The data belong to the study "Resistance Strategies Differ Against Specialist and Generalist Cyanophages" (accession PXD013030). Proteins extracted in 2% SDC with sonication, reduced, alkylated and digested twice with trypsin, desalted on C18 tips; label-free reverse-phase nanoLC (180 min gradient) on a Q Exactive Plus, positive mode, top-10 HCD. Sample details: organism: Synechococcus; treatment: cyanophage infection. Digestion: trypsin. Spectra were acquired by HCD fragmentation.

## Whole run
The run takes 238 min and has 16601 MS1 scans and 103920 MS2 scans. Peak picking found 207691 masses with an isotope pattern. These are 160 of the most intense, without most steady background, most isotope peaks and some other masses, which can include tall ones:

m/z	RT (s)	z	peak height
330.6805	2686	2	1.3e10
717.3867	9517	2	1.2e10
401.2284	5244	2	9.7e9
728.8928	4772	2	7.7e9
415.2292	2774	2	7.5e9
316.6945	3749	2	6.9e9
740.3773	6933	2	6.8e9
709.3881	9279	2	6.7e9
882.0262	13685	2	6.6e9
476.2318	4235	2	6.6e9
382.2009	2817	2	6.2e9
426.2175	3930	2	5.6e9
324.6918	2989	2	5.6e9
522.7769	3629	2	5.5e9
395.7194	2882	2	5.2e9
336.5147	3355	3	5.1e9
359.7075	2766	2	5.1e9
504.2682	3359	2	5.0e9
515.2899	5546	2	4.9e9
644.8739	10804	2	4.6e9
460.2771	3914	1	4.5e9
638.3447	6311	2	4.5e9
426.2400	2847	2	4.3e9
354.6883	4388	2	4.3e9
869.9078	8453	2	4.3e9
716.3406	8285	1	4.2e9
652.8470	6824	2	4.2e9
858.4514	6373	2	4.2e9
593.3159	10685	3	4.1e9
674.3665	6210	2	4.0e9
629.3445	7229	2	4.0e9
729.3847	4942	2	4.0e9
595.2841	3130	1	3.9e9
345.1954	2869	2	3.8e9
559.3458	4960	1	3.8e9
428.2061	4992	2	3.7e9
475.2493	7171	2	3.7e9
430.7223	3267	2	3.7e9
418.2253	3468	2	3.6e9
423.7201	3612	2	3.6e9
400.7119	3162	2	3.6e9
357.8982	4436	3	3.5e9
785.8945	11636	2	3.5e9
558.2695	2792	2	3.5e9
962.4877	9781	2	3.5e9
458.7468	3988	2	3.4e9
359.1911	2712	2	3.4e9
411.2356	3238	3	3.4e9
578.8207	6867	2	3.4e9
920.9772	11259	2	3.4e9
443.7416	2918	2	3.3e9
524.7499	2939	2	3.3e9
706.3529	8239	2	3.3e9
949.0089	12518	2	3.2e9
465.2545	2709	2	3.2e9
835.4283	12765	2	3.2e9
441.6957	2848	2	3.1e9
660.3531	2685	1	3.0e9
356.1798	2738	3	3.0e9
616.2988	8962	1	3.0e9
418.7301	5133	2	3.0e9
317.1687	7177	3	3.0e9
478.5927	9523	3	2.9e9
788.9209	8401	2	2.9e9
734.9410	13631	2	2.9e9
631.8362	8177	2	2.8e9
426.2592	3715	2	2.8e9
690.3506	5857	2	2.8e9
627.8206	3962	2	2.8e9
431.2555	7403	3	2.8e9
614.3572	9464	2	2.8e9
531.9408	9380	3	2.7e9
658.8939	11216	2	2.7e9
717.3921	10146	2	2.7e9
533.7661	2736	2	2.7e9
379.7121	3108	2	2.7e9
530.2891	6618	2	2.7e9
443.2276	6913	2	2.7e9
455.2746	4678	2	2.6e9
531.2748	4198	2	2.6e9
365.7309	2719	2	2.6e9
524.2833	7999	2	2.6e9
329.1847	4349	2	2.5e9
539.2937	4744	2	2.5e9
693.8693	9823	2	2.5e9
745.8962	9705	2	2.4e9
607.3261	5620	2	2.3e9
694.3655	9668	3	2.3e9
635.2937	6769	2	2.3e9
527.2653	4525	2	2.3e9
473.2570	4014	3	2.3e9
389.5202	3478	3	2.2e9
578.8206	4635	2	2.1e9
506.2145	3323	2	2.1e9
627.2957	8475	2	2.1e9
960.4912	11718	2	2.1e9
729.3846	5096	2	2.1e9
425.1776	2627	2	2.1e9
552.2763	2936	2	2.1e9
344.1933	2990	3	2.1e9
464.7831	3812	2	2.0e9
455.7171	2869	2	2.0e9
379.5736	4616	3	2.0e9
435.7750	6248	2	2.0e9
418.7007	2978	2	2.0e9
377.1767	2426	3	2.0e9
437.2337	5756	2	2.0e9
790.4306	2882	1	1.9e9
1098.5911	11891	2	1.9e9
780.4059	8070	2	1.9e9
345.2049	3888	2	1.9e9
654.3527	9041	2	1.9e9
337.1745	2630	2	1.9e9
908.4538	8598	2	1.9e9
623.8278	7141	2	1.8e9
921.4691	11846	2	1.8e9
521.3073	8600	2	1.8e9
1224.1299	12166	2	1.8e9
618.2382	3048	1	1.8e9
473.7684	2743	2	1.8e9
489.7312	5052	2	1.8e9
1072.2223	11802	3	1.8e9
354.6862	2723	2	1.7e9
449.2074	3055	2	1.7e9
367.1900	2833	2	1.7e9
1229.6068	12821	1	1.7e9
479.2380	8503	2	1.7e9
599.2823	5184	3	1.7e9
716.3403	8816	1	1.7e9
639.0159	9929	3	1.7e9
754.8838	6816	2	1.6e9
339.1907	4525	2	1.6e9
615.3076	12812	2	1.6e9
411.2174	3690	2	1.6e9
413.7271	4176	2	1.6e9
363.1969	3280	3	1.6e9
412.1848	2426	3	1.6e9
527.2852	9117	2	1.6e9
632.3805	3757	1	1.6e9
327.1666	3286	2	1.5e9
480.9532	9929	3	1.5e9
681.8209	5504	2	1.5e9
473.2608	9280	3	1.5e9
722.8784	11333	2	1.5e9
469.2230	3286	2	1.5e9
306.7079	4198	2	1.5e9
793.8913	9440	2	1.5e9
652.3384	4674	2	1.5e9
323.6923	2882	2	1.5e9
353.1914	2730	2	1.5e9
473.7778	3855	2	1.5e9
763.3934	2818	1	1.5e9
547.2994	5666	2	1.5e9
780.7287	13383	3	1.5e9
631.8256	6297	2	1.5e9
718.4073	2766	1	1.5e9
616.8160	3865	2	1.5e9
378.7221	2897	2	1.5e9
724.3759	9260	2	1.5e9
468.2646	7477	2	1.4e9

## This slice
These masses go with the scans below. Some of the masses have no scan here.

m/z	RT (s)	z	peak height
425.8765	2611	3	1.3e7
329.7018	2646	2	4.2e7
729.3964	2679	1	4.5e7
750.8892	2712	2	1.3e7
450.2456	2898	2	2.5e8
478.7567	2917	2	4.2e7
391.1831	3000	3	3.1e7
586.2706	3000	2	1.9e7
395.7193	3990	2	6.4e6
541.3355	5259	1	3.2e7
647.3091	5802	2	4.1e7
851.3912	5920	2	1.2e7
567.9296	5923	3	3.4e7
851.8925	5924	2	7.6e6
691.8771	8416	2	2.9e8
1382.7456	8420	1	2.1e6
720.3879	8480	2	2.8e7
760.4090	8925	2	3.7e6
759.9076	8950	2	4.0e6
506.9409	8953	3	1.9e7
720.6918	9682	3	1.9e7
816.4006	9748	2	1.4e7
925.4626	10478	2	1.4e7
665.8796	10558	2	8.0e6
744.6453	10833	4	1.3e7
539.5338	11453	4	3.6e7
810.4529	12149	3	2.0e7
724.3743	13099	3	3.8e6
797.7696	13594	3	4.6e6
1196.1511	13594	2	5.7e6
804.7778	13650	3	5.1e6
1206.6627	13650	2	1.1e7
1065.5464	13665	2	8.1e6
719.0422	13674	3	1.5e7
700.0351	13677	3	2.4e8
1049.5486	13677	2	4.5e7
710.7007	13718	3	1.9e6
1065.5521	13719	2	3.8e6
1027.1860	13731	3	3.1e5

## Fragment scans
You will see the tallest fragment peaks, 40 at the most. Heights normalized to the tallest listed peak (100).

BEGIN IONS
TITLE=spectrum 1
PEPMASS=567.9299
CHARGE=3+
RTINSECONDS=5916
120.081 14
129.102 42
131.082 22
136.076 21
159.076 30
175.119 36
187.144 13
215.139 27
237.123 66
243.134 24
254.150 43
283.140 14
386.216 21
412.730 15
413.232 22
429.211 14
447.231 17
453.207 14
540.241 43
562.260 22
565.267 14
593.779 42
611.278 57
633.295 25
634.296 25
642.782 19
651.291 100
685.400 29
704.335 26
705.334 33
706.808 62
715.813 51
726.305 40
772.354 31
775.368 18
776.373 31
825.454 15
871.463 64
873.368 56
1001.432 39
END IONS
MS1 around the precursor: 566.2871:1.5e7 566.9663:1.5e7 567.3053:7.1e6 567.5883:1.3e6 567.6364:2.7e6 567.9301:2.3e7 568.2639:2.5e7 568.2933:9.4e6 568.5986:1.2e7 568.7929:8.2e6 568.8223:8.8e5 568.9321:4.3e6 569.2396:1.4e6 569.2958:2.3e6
Possible peptides:
  GTLEN(+0.98)GKQFDASYDR (0.99)
Annotation: 175.119 is y1+, 453.207 is y3+, 540.241 is y4+, 611.278 is y5+, 726.305 is y6+, 873.368 is y7+, 1001.432 is y8+, 565.267 is y9++, 593.779 is y10++, 651.291 is y11++, 715.813 is y12++, 772.354 is y13++, 159.076 is b2+, 642.782 is y11-NH3++, 254.150 is b3-H2O+, 131.082 is a2+, 187.144 is internal TL-CO, 215.139 is internal TL, 243.134 is internal LE, 429.211 is internal N(+0.98)GKQ, 120.081 is imm(F), 136.076 is imm(Y)

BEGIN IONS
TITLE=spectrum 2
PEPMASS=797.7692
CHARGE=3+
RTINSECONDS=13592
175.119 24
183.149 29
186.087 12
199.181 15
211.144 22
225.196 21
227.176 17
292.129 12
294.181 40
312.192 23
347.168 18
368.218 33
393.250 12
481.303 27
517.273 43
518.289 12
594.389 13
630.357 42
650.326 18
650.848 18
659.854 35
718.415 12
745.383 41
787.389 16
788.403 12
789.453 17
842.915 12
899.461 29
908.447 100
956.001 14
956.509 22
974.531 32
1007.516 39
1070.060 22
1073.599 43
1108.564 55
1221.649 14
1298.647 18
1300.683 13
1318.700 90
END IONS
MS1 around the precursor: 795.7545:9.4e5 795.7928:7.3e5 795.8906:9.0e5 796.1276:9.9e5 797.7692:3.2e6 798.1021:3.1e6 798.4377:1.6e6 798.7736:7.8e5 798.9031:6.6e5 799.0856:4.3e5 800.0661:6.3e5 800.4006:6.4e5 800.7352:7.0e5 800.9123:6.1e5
Possible peptides:
  LLYQSLAGQVPLTVYDLGLGDR (0.99)
Annotation: 175.119 is y1+, 347.168 is y3+, 517.273 is y5+, 630.357 is y6+, 745.383 is y7+, 908.447 is y8+, 1007.516 is y9+, 1108.564 is y10+, 1221.649 is y11+, 1318.700 is y12+, 659.854 is y12++, 227.176 is b2+, 718.415 is b6+, 789.453 is b7+, 974.531 is b9+, 1073.599 is b10+, 1300.683 is y12-H2O+, 650.848 is y12-H2O++, 199.181 is a2+, 183.149 is internal PL-CO, 186.087 is internal GQ, 211.144 is internal PL, 292.129 is internal YQ, 294.181 is internal PLT-H2O, 312.192 is internal PLT

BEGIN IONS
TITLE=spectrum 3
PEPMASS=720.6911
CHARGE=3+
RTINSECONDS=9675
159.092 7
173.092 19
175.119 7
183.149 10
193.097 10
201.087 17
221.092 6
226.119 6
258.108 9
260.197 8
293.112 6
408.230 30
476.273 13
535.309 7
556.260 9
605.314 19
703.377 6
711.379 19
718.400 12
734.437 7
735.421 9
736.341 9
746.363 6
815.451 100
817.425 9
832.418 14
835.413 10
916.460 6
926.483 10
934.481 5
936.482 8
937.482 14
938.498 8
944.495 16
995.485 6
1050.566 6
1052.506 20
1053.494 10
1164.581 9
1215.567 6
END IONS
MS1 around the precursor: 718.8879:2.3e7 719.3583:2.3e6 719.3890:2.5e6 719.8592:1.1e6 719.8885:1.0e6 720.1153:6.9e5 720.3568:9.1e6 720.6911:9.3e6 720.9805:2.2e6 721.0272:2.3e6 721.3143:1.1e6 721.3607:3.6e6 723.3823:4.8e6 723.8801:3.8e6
Possible peptides:
  AEFNKLEYGYEPIESELK at M+1 (0.99)
Annotation: 260.197 is y2+, 476.273 is y4+, 605.314 is y5+, 718.400 is y6+, 815.451 is y7+, 408.230 is y7++, 944.495 is y8+, 1164.581 is y10+, 201.087 is b2+, 703.377 is b6+, 832.418 is b7+, 995.485 is b8+, 1052.506 is b9+, 1215.567 is b10+, 926.483 is y8-H2O+, 173.092 is a2+, 193.097 is internal YG-CO, 221.092 is internal YG, 293.112 is internal EY, 556.260 is internal PIESE

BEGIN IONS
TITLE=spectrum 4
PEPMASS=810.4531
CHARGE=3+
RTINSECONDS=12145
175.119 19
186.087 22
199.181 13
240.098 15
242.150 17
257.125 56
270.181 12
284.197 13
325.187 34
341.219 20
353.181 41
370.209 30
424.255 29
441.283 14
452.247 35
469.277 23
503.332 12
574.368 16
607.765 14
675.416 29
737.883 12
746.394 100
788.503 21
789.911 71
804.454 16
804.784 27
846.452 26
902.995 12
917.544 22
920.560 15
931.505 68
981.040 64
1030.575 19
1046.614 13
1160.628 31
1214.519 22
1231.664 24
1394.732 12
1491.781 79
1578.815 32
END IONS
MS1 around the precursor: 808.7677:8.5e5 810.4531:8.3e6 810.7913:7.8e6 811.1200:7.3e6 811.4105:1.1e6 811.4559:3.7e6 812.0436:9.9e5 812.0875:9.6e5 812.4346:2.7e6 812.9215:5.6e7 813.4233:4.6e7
Possible peptides:
  QGALVVGLLSPYANEELTASLKR (0.99)
Annotation: 175.119 is y1+, 503.332 is y4+, 574.368 is y5+, 675.416 is y6+, 788.503 is y7+, 917.544 is y8+, 1160.628 is y10+, 1231.664 is y11+, 1394.732 is y12+, 1491.781 is y13+, 746.394 is y13++, 1578.815 is y14+, 789.911 is y14++, 846.452 is y15++, 902.995 is y16++, 931.505 is y17++, 981.040 is y18++, 1030.575 is y19++, 186.087 is b2+, 257.125 is b3+, 370.209 is b4+, 469.277 is b5+, 737.883 is y13-NH3++, 240.098 is b3-NH3+, 353.181 is b4-NH3+, 452.247 is b5-NH3+, 920.560 is b10-H2O+, 441.283 is a5+, 804.454 is parent-H2O+++, 804.784 is parent-NH3+++, 242.150 is internal GAL, 270.181 is internal VGL, 284.197 is internal ALV, 341.219 is internal GALV

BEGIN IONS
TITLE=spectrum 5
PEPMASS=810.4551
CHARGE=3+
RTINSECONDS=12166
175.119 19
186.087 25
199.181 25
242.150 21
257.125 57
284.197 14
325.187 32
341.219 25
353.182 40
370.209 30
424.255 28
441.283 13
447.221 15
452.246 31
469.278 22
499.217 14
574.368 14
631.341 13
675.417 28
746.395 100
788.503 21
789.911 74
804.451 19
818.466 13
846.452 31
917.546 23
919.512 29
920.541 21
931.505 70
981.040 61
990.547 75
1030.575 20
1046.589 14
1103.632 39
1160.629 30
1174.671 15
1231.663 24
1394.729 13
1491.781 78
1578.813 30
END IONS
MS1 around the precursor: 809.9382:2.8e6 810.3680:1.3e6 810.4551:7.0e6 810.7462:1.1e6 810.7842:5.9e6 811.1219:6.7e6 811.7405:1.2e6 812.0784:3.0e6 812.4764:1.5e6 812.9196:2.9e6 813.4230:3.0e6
Same precursor as scan 4 and at about the same time. Recurring here: that scan's y13+, y13++, y14+, y14++, y15++, y17++, y18++ and y19++.
Possible peptides:
  QGALVVGLLSPYANEELTASLKR (0.99)
Annotation: 175.119 is y1+, 574.368 is y5+, 675.417 is y6+, 788.503 is y7+, 917.546 is y8+, 1046.589 is y9+, 1160.629 is y10+, 1231.663 is y11+, 1394.729 is y12+, 1491.781 is y13+, 746.395 is y13++, 1578.813 is y14+, 789.911 is y14++, 846.452 is y15++, 931.505 is y17++, 981.040 is y18++, 1030.575 is y19++, 186.087 is b2+, 257.125 is b3+, 370.209 is b4+, 469.278 is b5+, 353.182 is b4-NH3+, 452.246 is b5-NH3+, 441.283 is a5+, 804.451 is parent-H2O+++, 242.150 is internal GAL, 284.197 is internal ALV, 341.219 is internal GALV

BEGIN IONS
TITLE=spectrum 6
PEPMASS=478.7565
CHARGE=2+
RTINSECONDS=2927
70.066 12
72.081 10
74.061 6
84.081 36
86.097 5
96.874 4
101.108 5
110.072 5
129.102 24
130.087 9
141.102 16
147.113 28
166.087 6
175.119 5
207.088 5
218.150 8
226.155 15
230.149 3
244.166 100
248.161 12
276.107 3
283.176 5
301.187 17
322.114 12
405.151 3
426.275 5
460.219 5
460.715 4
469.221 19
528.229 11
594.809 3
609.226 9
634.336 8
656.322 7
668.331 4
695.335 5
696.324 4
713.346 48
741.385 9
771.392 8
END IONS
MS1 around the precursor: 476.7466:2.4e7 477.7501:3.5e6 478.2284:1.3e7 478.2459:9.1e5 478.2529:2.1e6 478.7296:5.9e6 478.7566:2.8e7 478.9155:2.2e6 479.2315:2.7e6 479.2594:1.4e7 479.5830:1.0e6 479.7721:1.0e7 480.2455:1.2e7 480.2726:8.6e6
Possible peptides:
  K(+57.02)PDLSDPK (0.70)
  (+57.02)-KPDLSDPK (0.15)
The doubt is over which residue is modified.
Annotation for the first candidate: 147.113 is y1+, 244.166 is y2+, 771.392 is y7+, 283.176 is b2+, 713.346 is b6+, 129.102 is y1-H2O+, 130.087 is y1-NH3+, 226.155 is y2-H2O+, 656.322 is y6-H2O+, 695.335 is b6-H2O+, 696.324 is b6-NH3+, 528.229 is internal PDLSD, 70.066 is imm(P), 84.081 is imm(K-NH3), 86.097 is imm(L/I), 101.108 is imm(K)

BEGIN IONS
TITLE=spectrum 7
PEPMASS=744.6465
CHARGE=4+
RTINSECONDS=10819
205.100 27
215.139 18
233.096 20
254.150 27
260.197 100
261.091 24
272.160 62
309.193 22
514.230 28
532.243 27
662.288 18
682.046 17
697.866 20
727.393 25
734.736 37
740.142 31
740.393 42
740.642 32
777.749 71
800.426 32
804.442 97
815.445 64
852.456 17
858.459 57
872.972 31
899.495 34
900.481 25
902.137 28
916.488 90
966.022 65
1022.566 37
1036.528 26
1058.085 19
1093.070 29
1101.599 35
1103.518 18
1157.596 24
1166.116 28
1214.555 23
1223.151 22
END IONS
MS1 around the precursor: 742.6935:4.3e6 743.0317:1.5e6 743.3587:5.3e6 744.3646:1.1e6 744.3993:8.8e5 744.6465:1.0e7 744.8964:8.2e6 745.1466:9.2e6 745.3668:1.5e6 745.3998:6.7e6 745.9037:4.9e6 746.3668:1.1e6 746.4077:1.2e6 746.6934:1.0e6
Possible peptides:
  LGTMEIESALVSHPAVAEAAVVGRPDDLK (0.99)
Annotation: 260.197 is y2+, 800.426 is y7+, 899.495 is y8+, 804.442 is y16++, 872.972 is y17++, 916.488 is y18++, 966.022 is y19++, 1022.566 is y20++, 682.046 is y20+++, 1058.085 is y21++, 1101.599 is y22++, 734.736 is y22+++, 1166.116 is y23++, 777.749 is y23+++, 815.445 is y24+++, 858.459 is y25+++, 902.137 is y26+++, 272.160 is b3+, 532.243 is b5+, 254.150 is b3-H2O+, 514.230 is b5-H2O+, 740.142 is parent-H2O++++, 740.393 is parent-NH3++++, 205.100 is internal TM-CO, 233.096 is internal TM, 261.091 is internal ME, 740.642 is parent-NH3++++ isotope

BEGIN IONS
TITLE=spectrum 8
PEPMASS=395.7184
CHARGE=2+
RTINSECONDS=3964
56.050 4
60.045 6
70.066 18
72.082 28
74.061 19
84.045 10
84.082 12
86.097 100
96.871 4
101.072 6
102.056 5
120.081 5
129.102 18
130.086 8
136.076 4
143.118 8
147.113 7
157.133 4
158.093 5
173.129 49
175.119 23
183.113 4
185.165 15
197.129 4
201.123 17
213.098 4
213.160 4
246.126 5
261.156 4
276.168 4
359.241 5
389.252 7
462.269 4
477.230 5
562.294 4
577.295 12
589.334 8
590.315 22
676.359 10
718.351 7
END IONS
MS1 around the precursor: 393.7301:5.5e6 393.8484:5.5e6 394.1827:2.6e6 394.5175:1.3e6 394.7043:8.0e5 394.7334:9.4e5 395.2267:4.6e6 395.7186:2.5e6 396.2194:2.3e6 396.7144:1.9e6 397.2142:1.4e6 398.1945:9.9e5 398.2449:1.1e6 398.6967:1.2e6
Possible peptides:
  SILSQ(+0.98)GGK (0.98)
Annotation: 147.113 is y1+, 261.156 is y3+, 477.230 is y5+, 590.315 is y6+, 201.123 is b2+, 129.102 is y1-H2O+, 130.086 is y1-NH3+, 183.113 is b2-H2O+, 60.045 is a1+, 173.129 is a2+, 84.082 is imm(K-NH3), 86.097 is imm(L/I)

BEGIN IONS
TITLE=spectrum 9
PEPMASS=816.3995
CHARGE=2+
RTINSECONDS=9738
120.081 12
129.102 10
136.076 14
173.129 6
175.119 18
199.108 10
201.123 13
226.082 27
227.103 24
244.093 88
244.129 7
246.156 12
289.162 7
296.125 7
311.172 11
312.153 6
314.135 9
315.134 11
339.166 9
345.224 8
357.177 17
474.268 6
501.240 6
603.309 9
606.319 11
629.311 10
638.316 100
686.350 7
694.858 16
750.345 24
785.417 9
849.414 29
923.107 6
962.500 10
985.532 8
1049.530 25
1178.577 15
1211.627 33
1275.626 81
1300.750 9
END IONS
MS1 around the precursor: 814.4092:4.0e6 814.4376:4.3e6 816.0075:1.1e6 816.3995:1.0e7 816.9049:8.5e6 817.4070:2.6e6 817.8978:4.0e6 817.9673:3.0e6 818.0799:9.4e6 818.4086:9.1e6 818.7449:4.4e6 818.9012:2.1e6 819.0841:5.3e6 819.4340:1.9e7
Possible peptides:
  ENLPESLVM(+15.99)EEVAR (0.99)
Annotation: 175.119 is y1+, 246.156 is y2+, 345.224 is y3+, 474.268 is y4+, 603.309 is y5+, 750.345 is y6+, 849.414 is y7+, 962.500 is y8+, 1049.530 is y9+, 1178.577 is y10+, 1275.626 is y11+, 638.316 is y11++, 694.858 is y12++, 244.093 is b2+, 357.177 is b3+, 785.417 is y7-CH4SO+, 985.532 is y9-CH4SO+, 1211.627 is y11-CH4SO+, 606.319 is y11-CH4SO++, 629.311 is y11-H2O++, 686.350 is y12-NH3++, 226.082 is b2-H2O+, 339.166 is b3-H2O+, 173.129 is internal SL-CO, 199.108 is internal PE-CO, 201.123 is internal SL, 227.103 is internal PE, 296.125 is internal PES-H2O, 314.135 is internal PES

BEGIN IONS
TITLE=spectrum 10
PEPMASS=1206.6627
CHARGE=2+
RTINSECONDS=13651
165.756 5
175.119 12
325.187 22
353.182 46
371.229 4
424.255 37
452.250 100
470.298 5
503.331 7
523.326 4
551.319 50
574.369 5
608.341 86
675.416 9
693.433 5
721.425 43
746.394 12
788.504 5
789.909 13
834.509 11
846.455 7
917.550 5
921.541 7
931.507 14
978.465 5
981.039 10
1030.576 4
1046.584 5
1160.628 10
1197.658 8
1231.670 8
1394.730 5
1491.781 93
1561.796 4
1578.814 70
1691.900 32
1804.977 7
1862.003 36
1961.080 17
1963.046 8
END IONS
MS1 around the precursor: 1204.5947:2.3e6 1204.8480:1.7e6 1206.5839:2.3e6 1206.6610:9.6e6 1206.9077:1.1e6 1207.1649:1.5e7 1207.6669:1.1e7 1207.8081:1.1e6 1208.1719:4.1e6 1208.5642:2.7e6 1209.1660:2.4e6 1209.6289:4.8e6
Compared with scan 4, this peptide measures about 17.03 Da lighter. The peaks in common include scan 4's y13+, y13++, y14+, y14++, y15++, y17++, y18++ and y19++. Moved by the same mass: that scan's b4+ to 353.182, b5+ to 452.250.
Possible peptides:
  (-17.03)-QGALVVGLLSPYANEELTASLKR (0.99)
Annotation: 175.119 is y1+, 503.331 is y4+, 574.369 is y5+, 675.416 is y6+, 788.504 is y7+, 917.550 is y8+, 1046.584 is y9+, 1160.628 is y10+, 1231.670 is y11+, 1394.730 is y12+, 1491.781 is y13+, 746.394 is y13++, 1578.814 is y14+, 789.909 is y14++, 1691.900 is y15+, 846.455 is y15++, 1804.977 is y16+, 1862.003 is y17+, 931.507 is y17++, 1961.080 is y18+, 981.039 is y18++, 1030.576 is y19++, 353.182 is b4+, 452.250 is b5+, 551.319 is b6+, 608.341 is b7+, 721.425 is b8+, 834.509 is b9+, 921.541 is b10+, 1561.796 is y14-NH3+, 325.187 is a4+, 424.255 is a5+, 523.326 is a6+, 693.433 is a8+, 1197.658 is parent-H2O++, 371.229 is internal GLLS

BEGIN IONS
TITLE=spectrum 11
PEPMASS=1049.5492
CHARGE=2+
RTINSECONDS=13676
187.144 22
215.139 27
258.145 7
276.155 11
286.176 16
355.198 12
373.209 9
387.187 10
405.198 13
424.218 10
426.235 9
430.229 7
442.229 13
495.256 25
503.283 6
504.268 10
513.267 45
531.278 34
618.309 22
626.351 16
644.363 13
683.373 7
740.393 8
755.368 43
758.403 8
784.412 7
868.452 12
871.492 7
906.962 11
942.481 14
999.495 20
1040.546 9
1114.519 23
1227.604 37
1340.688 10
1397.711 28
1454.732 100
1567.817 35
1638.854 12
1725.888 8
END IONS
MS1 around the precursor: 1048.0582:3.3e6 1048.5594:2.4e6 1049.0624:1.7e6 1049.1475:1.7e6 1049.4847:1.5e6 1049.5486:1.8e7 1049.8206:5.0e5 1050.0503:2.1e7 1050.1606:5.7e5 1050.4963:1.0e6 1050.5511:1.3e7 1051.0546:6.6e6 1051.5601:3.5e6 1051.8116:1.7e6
Possible peptides:
  TLASSAIGGILDMIHNVEEK (0.99)
Annotation: 276.155 is y2+, 405.198 is y3+, 504.268 is y4+, 618.309 is y5+, 755.368 is y6+, 868.452 is y7+, 999.495 is y8+, 1114.519 is y9+, 1227.604 is y10+, 1340.688 is y11+, 1397.711 is y12+, 1454.732 is y13+, 1567.817 is y14+, 784.412 is y14++, 1638.854 is y15+, 1725.888 is y16+, 906.962 is y17++, 942.481 is y18++, 215.139 is b2+, 286.176 is b3+, 373.209 is b4+, 531.278 is b6+, 644.363 is b7+, 758.403 is b9+, 871.492 is b10+, 258.145 is y2-H2O+, 387.187 is y3-H2O+, 355.198 is b4-H2O+, 442.229 is b5-H2O+, 513.267 is b6-H2O+, 626.351 is b7-H2O+, 683.373 is b8-H2O+, 740.393 is b9-H2O+, 187.144 is a2+, 503.283 is a6+, 1040.546 is parent-H2O++

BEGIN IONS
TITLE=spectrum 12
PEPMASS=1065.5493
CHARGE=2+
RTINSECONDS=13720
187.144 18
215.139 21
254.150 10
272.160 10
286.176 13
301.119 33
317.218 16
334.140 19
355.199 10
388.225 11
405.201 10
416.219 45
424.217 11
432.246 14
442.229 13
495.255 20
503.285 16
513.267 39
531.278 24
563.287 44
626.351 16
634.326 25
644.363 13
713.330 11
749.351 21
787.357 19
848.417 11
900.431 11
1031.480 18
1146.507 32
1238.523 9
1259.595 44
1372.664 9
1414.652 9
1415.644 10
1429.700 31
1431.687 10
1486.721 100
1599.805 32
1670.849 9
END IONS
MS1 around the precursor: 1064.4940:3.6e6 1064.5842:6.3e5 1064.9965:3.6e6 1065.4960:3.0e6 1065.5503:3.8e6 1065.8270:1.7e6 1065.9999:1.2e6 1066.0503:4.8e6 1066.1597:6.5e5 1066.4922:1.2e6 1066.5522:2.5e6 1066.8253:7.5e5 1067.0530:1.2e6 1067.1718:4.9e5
Possible peptides:
  TLASSAIGGILDM(+15.99)IH(+15.99)NVEEK (0.35)
Annotation: 405.201 is y3+, 1031.480 is y8+, 1146.507 is y9+, 1259.595 is y10+, 1429.700 is y12+, 1486.721 is y13+, 1599.805 is y14+, 1670.849 is y15+, 215.139 is b2+, 286.176 is b3+, 531.278 is b6+, 644.363 is b7+, 355.199 is b4-H2O+, 442.229 is b5-H2O+, 513.267 is b6-H2O+, 626.351 is b7-H2O+, 187.144 is a2+, 503.285 is a6+, 254.150 is internal LAS-H2O, 272.160 is internal LAS

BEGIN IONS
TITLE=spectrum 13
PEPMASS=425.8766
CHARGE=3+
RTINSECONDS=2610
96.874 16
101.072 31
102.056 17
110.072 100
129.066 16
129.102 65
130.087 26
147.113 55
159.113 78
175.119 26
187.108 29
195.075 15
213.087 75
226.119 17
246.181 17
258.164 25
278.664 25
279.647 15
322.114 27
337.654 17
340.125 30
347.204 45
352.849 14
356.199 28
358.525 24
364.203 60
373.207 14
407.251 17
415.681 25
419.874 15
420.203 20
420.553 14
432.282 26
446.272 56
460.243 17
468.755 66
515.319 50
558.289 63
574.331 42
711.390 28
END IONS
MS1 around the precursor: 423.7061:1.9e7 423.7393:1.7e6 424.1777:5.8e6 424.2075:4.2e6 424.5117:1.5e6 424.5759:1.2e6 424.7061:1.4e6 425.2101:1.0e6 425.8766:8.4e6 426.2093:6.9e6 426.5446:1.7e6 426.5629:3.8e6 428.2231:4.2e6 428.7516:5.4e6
Possible peptides:
  SDHPQHQVATR (0.99)
Annotation: 175.119 is y1+, 347.204 is y3+, 446.272 is y4+, 574.331 is y5+, 711.390 is y6+, 356.199 is y6++, 468.755 is y8++, 358.525 is y9+++, 340.125 is b3+, 415.681 is b7++, 278.664 is y5-H2O++, 460.243 is y8-NH3++, 322.114 is b3-H2O+, 419.874 is parent-H2O+++, 420.203 is parent-NH3+++, 226.119 is internal PQ, 101.072 is imm(Q), 110.072 is imm(H)

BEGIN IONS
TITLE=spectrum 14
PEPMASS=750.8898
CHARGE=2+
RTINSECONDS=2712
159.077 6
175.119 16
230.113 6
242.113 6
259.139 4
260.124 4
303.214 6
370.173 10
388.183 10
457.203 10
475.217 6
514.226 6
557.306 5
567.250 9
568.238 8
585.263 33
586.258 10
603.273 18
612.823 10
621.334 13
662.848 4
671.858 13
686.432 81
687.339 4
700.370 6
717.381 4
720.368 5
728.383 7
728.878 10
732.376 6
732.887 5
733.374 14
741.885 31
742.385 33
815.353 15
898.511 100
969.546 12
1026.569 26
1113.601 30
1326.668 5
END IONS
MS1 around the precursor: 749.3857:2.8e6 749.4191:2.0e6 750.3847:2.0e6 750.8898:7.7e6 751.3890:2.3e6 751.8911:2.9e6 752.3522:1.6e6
Possible peptides:
  TGTQSGAPDPTK(+57.02)KR (0.65)
Annotation: 175.119 is y1+, 303.214 is y2+, 686.432 is y5+, 898.511 is y7+, 969.546 is y8+, 1026.569 is y9+, 1113.601 is y10+, 557.306 is y10++, 621.334 is y11++, 671.858 is y12++, 700.370 is y13++, 159.077 is b2+, 260.124 is b3+, 388.183 is b4+, 475.217 is b5+, 603.273 is b7+, 815.353 is b9+, 1326.668 is b13+, 612.823 is y11-NH3++, 662.848 is y12-H2O++, 242.113 is b3-H2O+, 370.173 is b4-H2O+, 457.203 is b5-H2O+, 514.226 is b6-H2O+, 585.263 is b7-H2O+, 741.885 is parent-H2O++, 742.385 is parent-NH3++, 230.113 is internal TQ

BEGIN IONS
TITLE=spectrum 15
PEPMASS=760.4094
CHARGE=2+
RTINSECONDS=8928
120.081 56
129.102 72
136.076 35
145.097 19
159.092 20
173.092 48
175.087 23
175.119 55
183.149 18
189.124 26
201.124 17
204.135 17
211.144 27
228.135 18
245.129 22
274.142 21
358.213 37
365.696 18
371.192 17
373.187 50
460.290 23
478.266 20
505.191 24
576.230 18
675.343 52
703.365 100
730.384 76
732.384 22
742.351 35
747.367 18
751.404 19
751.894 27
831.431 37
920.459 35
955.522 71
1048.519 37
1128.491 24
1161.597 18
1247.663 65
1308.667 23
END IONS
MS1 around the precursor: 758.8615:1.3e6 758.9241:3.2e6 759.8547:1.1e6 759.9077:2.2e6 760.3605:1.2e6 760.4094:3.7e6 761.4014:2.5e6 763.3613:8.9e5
Possible peptides:
  IPFLQSTHSFSVR at M+1 (0.99)
Annotation: 175.119 is y1+, 732.384 is y6+, 920.459 is y8+, 1048.519 is y9+, 1161.597 is y10+, 1308.667 is y11+, 703.365 is y12++, 211.144 is b2+, 358.213 is b3+, 183.149 is a2+, 120.081 is imm(F)

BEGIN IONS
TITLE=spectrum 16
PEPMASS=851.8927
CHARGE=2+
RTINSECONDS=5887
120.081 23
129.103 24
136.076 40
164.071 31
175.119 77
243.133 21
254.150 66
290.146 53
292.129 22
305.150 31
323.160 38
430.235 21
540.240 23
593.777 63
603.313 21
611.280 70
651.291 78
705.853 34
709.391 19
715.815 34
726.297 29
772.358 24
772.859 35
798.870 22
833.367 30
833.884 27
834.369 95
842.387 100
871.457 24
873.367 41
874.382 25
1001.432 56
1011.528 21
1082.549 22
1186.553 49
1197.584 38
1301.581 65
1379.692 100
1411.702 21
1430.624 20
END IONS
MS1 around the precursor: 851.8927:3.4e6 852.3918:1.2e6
Possible peptides:
  GTLEN(+0.98)GKQFDASYDR at M+1 (0.90)
Annotation: 175.119 is y1+, 290.146 is y2+, 540.240 is y4+, 611.280 is y5+, 726.297 is y6+, 873.367 is y7+, 1001.432 is y8+, 1186.553 is y10+, 593.777 is y10++, 1301.581 is y11+, 651.291 is y11++, 1430.624 is y12+, 715.815 is y12++, 772.358 is y13++, 254.150 is b3-H2O+, 842.387 is parent-H2O++, 243.133 is internal LE, 120.081 is imm(F), 136.076 is imm(Y), 772.859 is y13++ isotope

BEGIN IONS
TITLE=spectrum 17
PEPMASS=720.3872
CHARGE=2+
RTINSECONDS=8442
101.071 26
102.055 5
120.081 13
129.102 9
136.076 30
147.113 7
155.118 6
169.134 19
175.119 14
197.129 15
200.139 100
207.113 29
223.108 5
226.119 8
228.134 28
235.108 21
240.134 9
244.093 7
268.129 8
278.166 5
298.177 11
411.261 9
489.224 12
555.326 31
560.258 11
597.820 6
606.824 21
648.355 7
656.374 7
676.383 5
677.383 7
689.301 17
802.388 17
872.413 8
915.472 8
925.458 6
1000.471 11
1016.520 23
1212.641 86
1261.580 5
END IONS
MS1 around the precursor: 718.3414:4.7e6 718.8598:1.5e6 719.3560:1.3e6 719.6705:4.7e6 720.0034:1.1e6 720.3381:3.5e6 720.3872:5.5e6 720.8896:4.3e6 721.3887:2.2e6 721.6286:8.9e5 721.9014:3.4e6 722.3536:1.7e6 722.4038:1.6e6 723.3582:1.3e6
Possible peptides:
  (+57.02)-AVPVTLIEAGPC(+57.02)R (0.70)
Annotation: 175.119 is y1+, 489.224 is y4+, 560.258 is y5+, 689.301 is y6+, 802.388 is y7+, 915.472 is y8+, 1016.520 is y9+, 1212.641 is y11+, 606.824 is y11++, 228.134 is b2+, 597.820 is y11-H2O++, 101.071 is a1+, 200.139 is a2+, 169.134 is internal VP-CO, 197.129 is internal VP, 226.119 is internal AGP, 298.177 is internal PVT, 411.261 is internal PVTL, 102.055 is imm(E)

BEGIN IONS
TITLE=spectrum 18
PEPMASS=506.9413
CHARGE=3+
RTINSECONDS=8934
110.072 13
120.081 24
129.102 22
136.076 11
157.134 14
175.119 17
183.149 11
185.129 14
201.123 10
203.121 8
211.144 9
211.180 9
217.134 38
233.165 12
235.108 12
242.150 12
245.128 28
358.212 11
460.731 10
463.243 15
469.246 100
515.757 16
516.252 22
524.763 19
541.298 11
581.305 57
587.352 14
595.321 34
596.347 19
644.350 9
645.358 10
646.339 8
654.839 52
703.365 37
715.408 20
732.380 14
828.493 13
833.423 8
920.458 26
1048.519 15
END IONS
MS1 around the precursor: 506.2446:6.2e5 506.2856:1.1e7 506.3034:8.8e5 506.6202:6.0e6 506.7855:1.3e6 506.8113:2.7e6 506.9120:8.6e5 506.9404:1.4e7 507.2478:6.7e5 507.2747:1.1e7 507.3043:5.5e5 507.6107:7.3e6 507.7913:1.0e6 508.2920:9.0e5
Possible peptides:
  IPFLQSTHSFSVR (0.99)
Annotation: 175.119 is y1+, 595.321 is y5+, 732.380 is y6+, 833.423 is y7+, 920.458 is y8+, 460.731 is y8++, 1048.519 is y9+, 524.763 is y9++, 581.305 is y10++, 654.839 is y11++, 703.365 is y12++, 469.246 is y12+++, 211.144 is b2+, 358.212 is b3+, 515.757 is y9-H2O++, 516.252 is y9-NH3++, 183.149 is a2+, 217.134 is internal PF-CO, 235.108 is internal SF, 242.150 is internal LQ, 245.128 is internal PF, 110.072 is imm(H), 120.081 is imm(F)

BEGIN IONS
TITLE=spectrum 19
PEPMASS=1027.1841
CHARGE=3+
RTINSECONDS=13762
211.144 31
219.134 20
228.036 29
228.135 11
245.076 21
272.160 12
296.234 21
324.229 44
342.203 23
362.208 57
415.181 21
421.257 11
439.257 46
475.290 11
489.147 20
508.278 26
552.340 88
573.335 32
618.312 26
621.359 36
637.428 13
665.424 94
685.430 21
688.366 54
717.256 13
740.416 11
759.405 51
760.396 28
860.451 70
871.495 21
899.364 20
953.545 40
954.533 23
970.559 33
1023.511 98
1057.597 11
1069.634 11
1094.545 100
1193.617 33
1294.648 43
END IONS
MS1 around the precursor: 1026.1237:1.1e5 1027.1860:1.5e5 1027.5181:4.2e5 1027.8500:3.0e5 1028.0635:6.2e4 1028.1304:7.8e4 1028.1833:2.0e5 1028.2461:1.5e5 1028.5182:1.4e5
Possible peptides:
  QVTLTLTNVVEDEDEVTVAYTAN(+0.98)GANALK (0.90)
Annotation: 573.335 is y6+, 688.366 is y7+, 759.405 is y8+, 860.451 is y9+, 1023.511 is y10+, 1094.545 is y11+, 1193.617 is y12+, 1294.648 is y13+, 228.135 is b2+, 871.495 is b8+, 970.559 is b9+, 1069.634 is b10+, 740.416 is b7-NH3+, 953.545 is b9-NH3+, 245.076 is internal ED, 272.160 is internal TVA, 489.147 is internal EDED

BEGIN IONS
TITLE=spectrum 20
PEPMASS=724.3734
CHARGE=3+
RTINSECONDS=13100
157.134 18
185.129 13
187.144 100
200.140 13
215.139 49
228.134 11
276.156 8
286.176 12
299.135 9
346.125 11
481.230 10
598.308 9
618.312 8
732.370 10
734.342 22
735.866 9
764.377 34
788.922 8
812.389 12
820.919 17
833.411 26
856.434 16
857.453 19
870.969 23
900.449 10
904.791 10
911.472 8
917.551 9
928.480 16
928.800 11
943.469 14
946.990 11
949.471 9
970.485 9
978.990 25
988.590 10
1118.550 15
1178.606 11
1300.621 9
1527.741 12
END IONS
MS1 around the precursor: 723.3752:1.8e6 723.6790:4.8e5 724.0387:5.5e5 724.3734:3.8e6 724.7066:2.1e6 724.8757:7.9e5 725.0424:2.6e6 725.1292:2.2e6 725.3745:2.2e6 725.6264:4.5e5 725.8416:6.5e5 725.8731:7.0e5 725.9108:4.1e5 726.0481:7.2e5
Compared with scan 11, the neutral mass is about 73.01 Da heavier. Shared peaks include that scan's b2+, b3+, y2+ and y5+. Moved by the same mass, divided by the ion's charge: that scan's y10+ to 1300.621, y13+ to 1527.741, y14++ to 820.919, y17++ to 943.469, y18++ to 978.990.
Possible peptides:
  TLASSAIGGILDM(+15.99)IH(+57.02)NVEEK (0.90)
Annotation: 276.156 is y2+, 618.312 is y5+, 812.389 is y6+, 1300.621 is y10+, 735.866 is y12++, 1527.741 is y13+, 764.377 is y13++, 820.919 is y14++, 856.434 is y15++, 943.469 is y17++, 978.990 is y18++, 215.139 is b2+, 286.176 is b3+, 788.922 is y14-CH4SO++, 911.472 is y17-CH4SO++, 946.990 is y18-CH4SO++, 187.144 is a2+, 157.134 is internal LA-CO, 185.129 is internal LA, 228.134 is internal IGG

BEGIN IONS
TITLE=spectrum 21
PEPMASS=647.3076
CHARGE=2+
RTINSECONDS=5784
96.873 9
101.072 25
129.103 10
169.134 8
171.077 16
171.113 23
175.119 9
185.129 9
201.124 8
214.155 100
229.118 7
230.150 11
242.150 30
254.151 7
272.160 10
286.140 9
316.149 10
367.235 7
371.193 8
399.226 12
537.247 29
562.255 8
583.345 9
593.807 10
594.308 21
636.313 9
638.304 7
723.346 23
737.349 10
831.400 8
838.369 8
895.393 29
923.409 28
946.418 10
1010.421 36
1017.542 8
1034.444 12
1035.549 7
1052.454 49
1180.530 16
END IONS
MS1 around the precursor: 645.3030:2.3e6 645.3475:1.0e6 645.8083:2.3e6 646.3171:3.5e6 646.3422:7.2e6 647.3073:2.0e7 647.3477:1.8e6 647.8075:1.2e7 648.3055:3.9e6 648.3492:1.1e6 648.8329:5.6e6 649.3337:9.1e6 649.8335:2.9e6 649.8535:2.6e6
Possible peptides:
  IGLDGDSVTM(+15.99)NR (0.99)
Annotation: 175.119 is y1+, 537.247 is y4+, 636.313 is y5+, 723.346 is y6+, 838.369 is y7+, 895.393 is y8+, 1010.421 is y9+, 562.255 is y10++, 1180.530 is y11+, 171.113 is b2+, 399.226 is b4+, 831.400 is y8-CH4SO+, 946.418 is y9-CH4SO+, 638.304 is parent-H2O++, 286.140 is internal GLD

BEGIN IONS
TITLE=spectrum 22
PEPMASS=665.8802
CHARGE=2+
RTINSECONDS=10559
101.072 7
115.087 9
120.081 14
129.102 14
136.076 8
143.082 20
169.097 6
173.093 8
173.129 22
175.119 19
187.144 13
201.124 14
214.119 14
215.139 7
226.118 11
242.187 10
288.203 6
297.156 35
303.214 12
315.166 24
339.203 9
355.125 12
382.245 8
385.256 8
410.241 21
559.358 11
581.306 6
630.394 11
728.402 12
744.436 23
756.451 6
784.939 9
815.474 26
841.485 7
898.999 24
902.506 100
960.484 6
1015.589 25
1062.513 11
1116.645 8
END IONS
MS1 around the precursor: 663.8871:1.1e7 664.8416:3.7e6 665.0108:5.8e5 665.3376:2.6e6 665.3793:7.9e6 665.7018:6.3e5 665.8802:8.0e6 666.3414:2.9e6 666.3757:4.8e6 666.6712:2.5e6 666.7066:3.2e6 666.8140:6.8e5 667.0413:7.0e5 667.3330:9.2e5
Possible peptides: unassigned
Part of the spectrum fits: AAATISANASAIIR [z=2] - 143.082 is b2+, 175.119 is y1+, 214.119 is b3+, 288.203 is y2+, 315.166 is b4+, 559.358 is y5+, 630.394 is y6+, 744.436 is y7+, 815.474 is y8+, 902.506 is y9+, 1015.589 is y10+

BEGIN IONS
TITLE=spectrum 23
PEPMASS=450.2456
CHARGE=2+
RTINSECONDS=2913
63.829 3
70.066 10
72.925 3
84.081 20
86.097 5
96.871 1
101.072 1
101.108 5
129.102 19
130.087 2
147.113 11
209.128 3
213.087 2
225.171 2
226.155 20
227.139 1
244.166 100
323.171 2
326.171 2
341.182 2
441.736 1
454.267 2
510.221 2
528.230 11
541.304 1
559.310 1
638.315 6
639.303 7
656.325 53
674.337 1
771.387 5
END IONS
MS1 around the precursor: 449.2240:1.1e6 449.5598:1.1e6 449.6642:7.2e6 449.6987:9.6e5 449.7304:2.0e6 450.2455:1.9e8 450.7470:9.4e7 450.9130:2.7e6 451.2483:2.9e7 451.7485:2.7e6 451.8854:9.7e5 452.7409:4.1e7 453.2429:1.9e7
Possible peptides:
  KPDLSDPK (0.99)
Annotation: 147.113 is y1+, 244.166 is y2+, 559.310 is y5+, 674.337 is y6+, 771.387 is y7+, 226.155 is b2+, 341.182 is b3+, 454.267 is b4+, 656.325 is b6+, 129.102 is y1-H2O+, 130.087 is y1-NH3+, 227.139 is y2-NH3+, 209.128 is b2-NH3+, 323.171 is b3-H2O+, 638.315 is b6-H2O+, 639.303 is b6-NH3+, 101.108 is a1+, 441.736 is parent-NH3++, 213.087 is internal PD, 326.171 is internal PDL, 528.230 is internal PDLSD, 70.066 is imm(P), 84.081 is imm(K-NH3), 86.097 is imm(L/I)

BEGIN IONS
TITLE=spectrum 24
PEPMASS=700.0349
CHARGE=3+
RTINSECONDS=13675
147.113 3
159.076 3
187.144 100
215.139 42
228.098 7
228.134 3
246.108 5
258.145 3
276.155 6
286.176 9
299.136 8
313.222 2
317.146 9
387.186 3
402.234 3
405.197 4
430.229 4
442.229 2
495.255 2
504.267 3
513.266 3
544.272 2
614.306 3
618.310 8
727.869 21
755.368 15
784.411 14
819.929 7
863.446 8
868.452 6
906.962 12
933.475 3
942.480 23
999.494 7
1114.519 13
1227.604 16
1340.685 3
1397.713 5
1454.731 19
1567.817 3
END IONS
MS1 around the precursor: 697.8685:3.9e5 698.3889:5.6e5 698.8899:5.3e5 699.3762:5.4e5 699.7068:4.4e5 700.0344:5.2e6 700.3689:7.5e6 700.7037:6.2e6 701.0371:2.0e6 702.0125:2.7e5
The same neutral mass as scan 11, in a different charge state and at about the same time. The peaks in common include scan 11's y10+, y11+, y12+, y13+, y14+, y14++, y17++ and y18++.
Possible peptides:
  TLASSAIGGILDMIHNVEEK (0.99)
Annotation: 147.113 is y1+, 276.155 is y2+, 405.197 is y3+, 504.267 is y4+, 618.310 is y5+, 755.368 is y6+, 868.452 is y7+, 999.494 is y8+, 1114.519 is y9+, 1227.604 is y10+, 614.306 is y10++, 1340.685 is y11+, 1397.713 is y12+, 1454.731 is y13+, 727.869 is y13++, 1567.817 is y14+, 784.411 is y14++, 819.929 is y15++, 863.446 is y16++, 906.962 is y17++, 942.480 is y18++, 215.139 is b2+, 286.176 is b3+, 258.145 is y2-H2O+, 387.186 is y3-H2O+, 933.475 is y18-H2O++, 442.229 is b5-H2O+, 513.266 is b6-H2O+, 187.144 is a2+, 159.076 is internal AS, 228.098 is internal ASS-H2O, 228.134 is internal IGG, 246.108 is internal ASS, 317.146 is internal ASSA

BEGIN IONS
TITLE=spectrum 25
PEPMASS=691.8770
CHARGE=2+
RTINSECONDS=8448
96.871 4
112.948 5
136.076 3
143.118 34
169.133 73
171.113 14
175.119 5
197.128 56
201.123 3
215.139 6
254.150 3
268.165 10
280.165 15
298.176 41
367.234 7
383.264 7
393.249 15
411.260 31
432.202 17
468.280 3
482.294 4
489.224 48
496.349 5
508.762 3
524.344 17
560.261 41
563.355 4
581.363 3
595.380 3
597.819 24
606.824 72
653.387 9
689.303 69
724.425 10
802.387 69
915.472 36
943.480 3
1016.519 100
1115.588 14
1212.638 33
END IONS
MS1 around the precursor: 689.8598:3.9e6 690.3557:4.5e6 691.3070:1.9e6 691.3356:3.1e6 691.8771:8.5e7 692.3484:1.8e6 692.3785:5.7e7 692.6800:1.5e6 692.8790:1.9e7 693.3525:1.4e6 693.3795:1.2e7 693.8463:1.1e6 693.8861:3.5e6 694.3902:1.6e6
Possible peptides:
  AVPVTLIEAGPC(+57.02)R (0.99)
Annotation: 175.119 is y1+, 432.202 is y3+, 489.224 is y4+, 560.261 is y5+, 689.303 is y6+, 802.387 is y7+, 915.472 is y8+, 1016.519 is y9+, 508.762 is y9++, 1115.588 is y10+, 1212.638 is y11+, 606.824 is y11++, 171.113 is b2+, 268.165 is b3+, 367.234 is b4+, 468.280 is b5+, 581.363 is b6+, 597.819 is y11-H2O++, 563.355 is b6-H2O+, 143.118 is a2+, 169.133 is internal VP-CO, 197.128 is internal VP, 201.123 is internal VT, 215.139 is internal TL, 280.165 is internal PVT-H2O, 298.176 is internal PVT, 411.260 is internal PVTL, 524.344 is internal PVTLI, 653.387 is internal PVTLIE

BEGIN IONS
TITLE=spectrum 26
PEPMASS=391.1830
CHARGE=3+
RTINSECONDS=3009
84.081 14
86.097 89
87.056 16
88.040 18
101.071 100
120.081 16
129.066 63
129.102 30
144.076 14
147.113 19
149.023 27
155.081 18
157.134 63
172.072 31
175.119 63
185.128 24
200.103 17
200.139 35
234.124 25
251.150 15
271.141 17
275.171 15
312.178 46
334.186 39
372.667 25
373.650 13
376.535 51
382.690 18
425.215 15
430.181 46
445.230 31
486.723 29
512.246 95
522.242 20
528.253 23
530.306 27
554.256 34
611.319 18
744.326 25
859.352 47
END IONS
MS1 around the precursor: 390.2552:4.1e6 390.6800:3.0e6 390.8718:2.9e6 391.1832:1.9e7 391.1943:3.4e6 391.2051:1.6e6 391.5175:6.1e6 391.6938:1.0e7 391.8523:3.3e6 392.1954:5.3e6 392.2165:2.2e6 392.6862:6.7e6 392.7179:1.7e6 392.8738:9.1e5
Possible peptides:
  GAALDSETDHR (0.99)
Annotation: 175.119 is y1+, 312.178 is y2+, 528.253 is y4+, 744.326 is y6+, 372.667 is y6++, 859.352 is y7+, 430.181 is y7++, 486.723 is y8++, 522.242 is y9++, 129.066 is b2+, 200.103 is b3+, 101.071 is a2+, 157.134 is internal AL-CO, 185.128 is internal AL, 86.097 is imm(L/I), 88.040 is imm(D)

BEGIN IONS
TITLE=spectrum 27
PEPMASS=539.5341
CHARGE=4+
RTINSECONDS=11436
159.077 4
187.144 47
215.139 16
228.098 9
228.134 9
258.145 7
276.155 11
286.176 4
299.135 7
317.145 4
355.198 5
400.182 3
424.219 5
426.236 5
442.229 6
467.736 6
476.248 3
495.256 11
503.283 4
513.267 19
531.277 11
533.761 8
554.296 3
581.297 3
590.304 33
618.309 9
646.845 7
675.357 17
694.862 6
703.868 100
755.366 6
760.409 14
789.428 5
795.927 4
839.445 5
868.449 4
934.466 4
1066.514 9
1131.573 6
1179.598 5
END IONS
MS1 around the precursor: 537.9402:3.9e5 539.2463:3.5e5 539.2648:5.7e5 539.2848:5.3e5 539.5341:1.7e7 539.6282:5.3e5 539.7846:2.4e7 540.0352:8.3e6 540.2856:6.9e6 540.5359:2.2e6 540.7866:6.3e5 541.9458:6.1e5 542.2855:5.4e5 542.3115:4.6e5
Possible peptides: none found

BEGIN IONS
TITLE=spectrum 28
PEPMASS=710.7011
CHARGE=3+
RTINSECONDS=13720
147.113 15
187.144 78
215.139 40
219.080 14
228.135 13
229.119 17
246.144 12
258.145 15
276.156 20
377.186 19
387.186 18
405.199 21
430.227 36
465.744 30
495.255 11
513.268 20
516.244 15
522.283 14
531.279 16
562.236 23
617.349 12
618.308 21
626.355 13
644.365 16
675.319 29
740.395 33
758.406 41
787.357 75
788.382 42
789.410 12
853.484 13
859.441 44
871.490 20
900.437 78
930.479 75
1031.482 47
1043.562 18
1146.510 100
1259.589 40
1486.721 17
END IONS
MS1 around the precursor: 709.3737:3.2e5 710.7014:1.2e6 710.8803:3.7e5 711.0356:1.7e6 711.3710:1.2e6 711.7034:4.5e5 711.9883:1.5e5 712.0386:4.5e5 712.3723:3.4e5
Relative to scan 20, this peptide measures about 41.02 Da lighter. Shared peaks include that scan's b2+, y2+ and y5+. Moved by the same mass: that scan's y10+ to 1259.589, y13+ to 1486.721.
Possible peptides:
  TLASSAIGGILDM(+15.99)IH(+15.99)NVEEK (0.75)
Annotation: 147.113 is y1+, 276.156 is y2+, 405.199 is y3+, 618.308 is y5+, 1031.482 is y8+, 516.244 is y8++, 1146.510 is y9+, 1259.589 is y10+, 1486.721 is y13+, 215.139 is b2+, 531.279 is b6+, 644.365 is b7+, 758.406 is b9+, 871.490 is b10+, 258.145 is y2-H2O+, 387.186 is y3-H2O+, 377.186 is y6-H2O++, 513.268 is b6-H2O+, 626.355 is b7-H2O+, 740.395 is b9-H2O+, 853.484 is b10-H2O+, 187.144 is a2+, 228.135 is internal IGG, 229.119 is internal LD

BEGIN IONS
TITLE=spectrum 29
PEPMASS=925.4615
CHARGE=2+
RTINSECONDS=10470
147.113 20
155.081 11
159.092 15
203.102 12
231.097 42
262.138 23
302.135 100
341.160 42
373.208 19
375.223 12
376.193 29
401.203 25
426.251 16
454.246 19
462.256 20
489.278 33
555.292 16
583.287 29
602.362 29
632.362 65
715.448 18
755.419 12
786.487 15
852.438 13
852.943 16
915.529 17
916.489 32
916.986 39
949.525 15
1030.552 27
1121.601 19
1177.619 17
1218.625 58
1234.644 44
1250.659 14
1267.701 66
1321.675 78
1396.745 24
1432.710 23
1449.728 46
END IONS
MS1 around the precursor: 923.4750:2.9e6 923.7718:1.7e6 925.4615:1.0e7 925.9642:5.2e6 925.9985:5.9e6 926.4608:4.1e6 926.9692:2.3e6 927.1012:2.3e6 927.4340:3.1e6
Possible peptides:
  TEAVQSGFDEALLLNSR (0.90)
Annotation: 376.193 is y3+, 489.278 is y4+, 602.362 is y5+, 715.448 is y6+, 786.487 is y7+, 915.529 is y8+, 1030.552 is y9+, 1177.619 is y10+, 1234.644 is y11+, 1321.675 is y12+, 1449.728 is y13+, 231.097 is b2+, 302.135 is b3+, 401.203 is b4+, 1432.710 is y13-NH3+, 203.102 is a2+, 373.208 is a4+

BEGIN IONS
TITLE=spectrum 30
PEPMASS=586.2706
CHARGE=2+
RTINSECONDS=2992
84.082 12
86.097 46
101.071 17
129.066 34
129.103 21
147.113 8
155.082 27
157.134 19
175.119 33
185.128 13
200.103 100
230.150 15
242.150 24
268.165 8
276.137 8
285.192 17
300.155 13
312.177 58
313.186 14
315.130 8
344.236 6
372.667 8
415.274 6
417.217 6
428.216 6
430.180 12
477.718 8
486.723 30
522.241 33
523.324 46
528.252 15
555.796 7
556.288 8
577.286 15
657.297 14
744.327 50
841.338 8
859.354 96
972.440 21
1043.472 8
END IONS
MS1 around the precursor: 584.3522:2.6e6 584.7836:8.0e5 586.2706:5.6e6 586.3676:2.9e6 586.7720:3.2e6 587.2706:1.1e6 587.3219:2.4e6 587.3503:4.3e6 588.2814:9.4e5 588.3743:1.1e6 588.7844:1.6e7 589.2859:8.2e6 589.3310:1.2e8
The same neutral mass as scan 26, in a different charge state and at about the same time. Recurring here: that scan's y2+, y4+, y6+, y6++, y7+, y7++, y8++ and y9++.
Possible peptides:
  GAALDSETDHR (0.99)
Annotation: 175.119 is y1+, 312.177 is y2+, 528.252 is y4+, 657.297 is y5+, 744.327 is y6+, 372.667 is y6++, 859.354 is y7+, 430.180 is y7++, 972.440 is y8+, 486.723 is y8++, 1043.472 is y9+, 522.241 is y9++, 129.066 is b2+, 200.103 is b3+, 313.186 is b4+, 428.216 is b5+, 841.338 is y7-H2O+, 477.718 is y8-H2O++, 101.071 is a2+, 285.192 is a4+, 157.134 is internal AL-CO, 185.128 is internal AL, 300.155 is internal ALD, 86.097 is imm(L/I)

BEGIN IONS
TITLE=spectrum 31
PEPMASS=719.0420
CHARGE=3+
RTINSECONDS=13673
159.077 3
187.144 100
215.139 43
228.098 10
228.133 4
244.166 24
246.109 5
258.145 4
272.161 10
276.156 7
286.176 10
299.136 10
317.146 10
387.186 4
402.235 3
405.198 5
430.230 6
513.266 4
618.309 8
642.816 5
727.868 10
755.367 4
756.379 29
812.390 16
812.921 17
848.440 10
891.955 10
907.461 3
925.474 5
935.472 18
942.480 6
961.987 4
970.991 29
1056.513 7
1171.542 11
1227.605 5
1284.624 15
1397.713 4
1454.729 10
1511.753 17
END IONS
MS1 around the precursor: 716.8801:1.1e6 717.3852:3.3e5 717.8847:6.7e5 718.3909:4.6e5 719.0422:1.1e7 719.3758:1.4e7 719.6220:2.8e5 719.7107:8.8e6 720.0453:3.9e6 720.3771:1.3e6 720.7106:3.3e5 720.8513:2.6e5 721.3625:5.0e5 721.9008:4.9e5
Compared with scan 11, the neutral mass is about 57.02 Da heavier. The peaks in common include scan 11's b2+, b3+, y2+, y3+ and y5+. Shifted by that mass: that scan's y6+ to 812.390, y7+ to 925.474, y8+ to 1056.513, y9+ to 1171.542, y10+ to 1284.624.
Possible peptides:
  TLASSAIGGILDMIH(+57.02)NVEEK (0.75)
Annotation: 276.156 is y2+, 405.198 is y3+, 618.309 is y5+, 812.390 is y6+, 925.474 is y7+, 1056.513 is y8+, 1171.542 is y9+, 1284.624 is y10+, 642.816 is y10++, 1397.713 is y11+, 1454.729 is y12+, 727.868 is y12++, 1511.753 is y13+, 756.379 is y13++, 812.921 is y14++, 848.440 is y15++, 891.955 is y16++, 935.472 is y17++, 970.991 is y18++, 215.139 is b2+, 286.176 is b3+, 258.145 is y2-H2O+, 387.186 is y3-H2O+, 907.461 is y7-H2O+, 961.987 is y18-H2O++, 513.266 is b6-H2O+, 187.144 is a2+, 159.077 is internal AS, 228.098 is internal ASS-H2O, 228.133 is internal IGG, 246.109 is internal ASS, 272.161 is internal LAS, 317.146 is internal ASSA

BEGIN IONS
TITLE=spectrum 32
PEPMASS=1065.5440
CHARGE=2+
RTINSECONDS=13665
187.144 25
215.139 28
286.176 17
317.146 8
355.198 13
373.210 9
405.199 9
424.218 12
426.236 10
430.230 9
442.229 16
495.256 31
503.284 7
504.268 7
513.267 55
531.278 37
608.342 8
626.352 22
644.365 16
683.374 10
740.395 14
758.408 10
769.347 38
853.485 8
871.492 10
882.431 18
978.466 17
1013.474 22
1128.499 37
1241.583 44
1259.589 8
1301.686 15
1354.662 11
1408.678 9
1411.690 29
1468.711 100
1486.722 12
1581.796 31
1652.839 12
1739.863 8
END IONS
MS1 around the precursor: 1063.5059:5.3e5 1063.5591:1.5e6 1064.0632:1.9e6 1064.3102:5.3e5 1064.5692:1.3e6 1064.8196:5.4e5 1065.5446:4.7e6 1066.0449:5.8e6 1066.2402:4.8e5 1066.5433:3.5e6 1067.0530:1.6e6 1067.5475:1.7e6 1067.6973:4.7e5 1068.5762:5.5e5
Possible peptides:
  TLASSAIGGILDM(+15.99)IH(+15.99)NVEEK (0.35)
Annotation: 405.199 is y3+, 504.268 is y4+, 1259.589 is y10+, 1486.722 is y13+, 215.139 is b2+, 286.176 is b3+, 373.210 is b4+, 531.278 is b6+, 644.365 is b7+, 758.408 is b9+, 871.492 is b10+, 1013.474 is y8-H2O+, 1128.499 is y9-H2O+, 1241.583 is y10-H2O+, 1354.662 is y11-H2O+, 1411.690 is y12-H2O+, 1468.711 is y13-H2O+, 1581.796 is y14-H2O+, 1652.839 is y15-H2O+, 1739.863 is y16-H2O+, 355.198 is b4-H2O+, 442.229 is b5-H2O+, 513.267 is b6-H2O+, 626.352 is b7-H2O+, 683.374 is b8-H2O+, 740.395 is b9-H2O+, 853.485 is b10-H2O+, 187.144 is a2+, 503.284 is a6+, 317.146 is internal ASSA

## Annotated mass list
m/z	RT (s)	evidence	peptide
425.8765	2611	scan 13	SDHPQHQVATR
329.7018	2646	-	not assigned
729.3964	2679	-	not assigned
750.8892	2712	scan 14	TGTQSGAPDPTK(+57.02)KR (uncertain)
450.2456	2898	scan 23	KPDLSDPK
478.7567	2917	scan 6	K(+57.02)PDLSDPK (site uncertain)
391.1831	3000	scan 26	GAALDSETDHR
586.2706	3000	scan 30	GAALDSETDHR
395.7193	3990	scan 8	SILSQ(+0.98)GGK
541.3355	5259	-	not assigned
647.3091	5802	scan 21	IGLDGDSVTM(+15.99)NR
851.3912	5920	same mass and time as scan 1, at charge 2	GTLEN(+0.98)GKQFDASYDR
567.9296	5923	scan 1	GTLEN(+0.98)GKQFDASYDR
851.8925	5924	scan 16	GTLEN(+0.98)GKQFDASYDR at M+1
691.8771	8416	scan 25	AVPVTLIEAGPC(+57.02)R
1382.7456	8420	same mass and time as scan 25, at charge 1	AVPVTLIEAGPC(+57.02)R
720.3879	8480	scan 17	(+57.02)-AVPVTLIEAGPC(+57.02)R (uncertain)
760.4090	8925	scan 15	IPFLQSTHSFSVR at M+1
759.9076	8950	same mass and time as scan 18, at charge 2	IPFLQSTHSFSVR
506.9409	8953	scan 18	IPFLQSTHSFSVR
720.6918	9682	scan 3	AEFNKLEYGYEPIESELK at M+1
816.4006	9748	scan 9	ENLPESLVM(+15.99)EEVAR
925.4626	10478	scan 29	TEAVQSGFDEALLLNSR
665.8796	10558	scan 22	not assigned
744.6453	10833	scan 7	LGTMEIESALVSHPAVAEAAVVGRPDDLK
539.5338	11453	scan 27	not assigned
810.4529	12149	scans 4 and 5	QGALVVGLLSPYANEELTASLKR
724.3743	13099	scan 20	TLASSAIGGILDM(+15.99)IH(+57.02)NVEEK
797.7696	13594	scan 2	LLYQSLAGQVPLTVYDLGLGDR
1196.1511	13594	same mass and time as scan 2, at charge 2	LLYQSLAGQVPLTVYDLGLGDR
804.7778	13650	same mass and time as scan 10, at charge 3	(-17.03)-QGALVVGLLSPYANEELTASLKR
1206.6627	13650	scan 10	(-17.03)-QGALVVGLLSPYANEELTASLKR
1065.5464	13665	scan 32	TLASSAIGGILDM(+15.99)IH(+15.99)NVEEK (only a guess)
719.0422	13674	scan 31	TLASSAIGGILDMIH(+57.02)NVEEK (uncertain)
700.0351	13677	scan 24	TLASSAIGGILDMIHNVEEK
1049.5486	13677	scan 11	TLASSAIGGILDMIHNVEEK
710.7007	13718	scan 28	TLASSAIGGILDM(+15.99)IH(+15.99)NVEEK (uncertain)
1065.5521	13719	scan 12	TLASSAIGGILDM(+15.99)IH(+15.99)NVEEK (only a guess)
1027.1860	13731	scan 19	QVTLTLTNVVEDEDEVTVAYTAN(+0.98)GANALK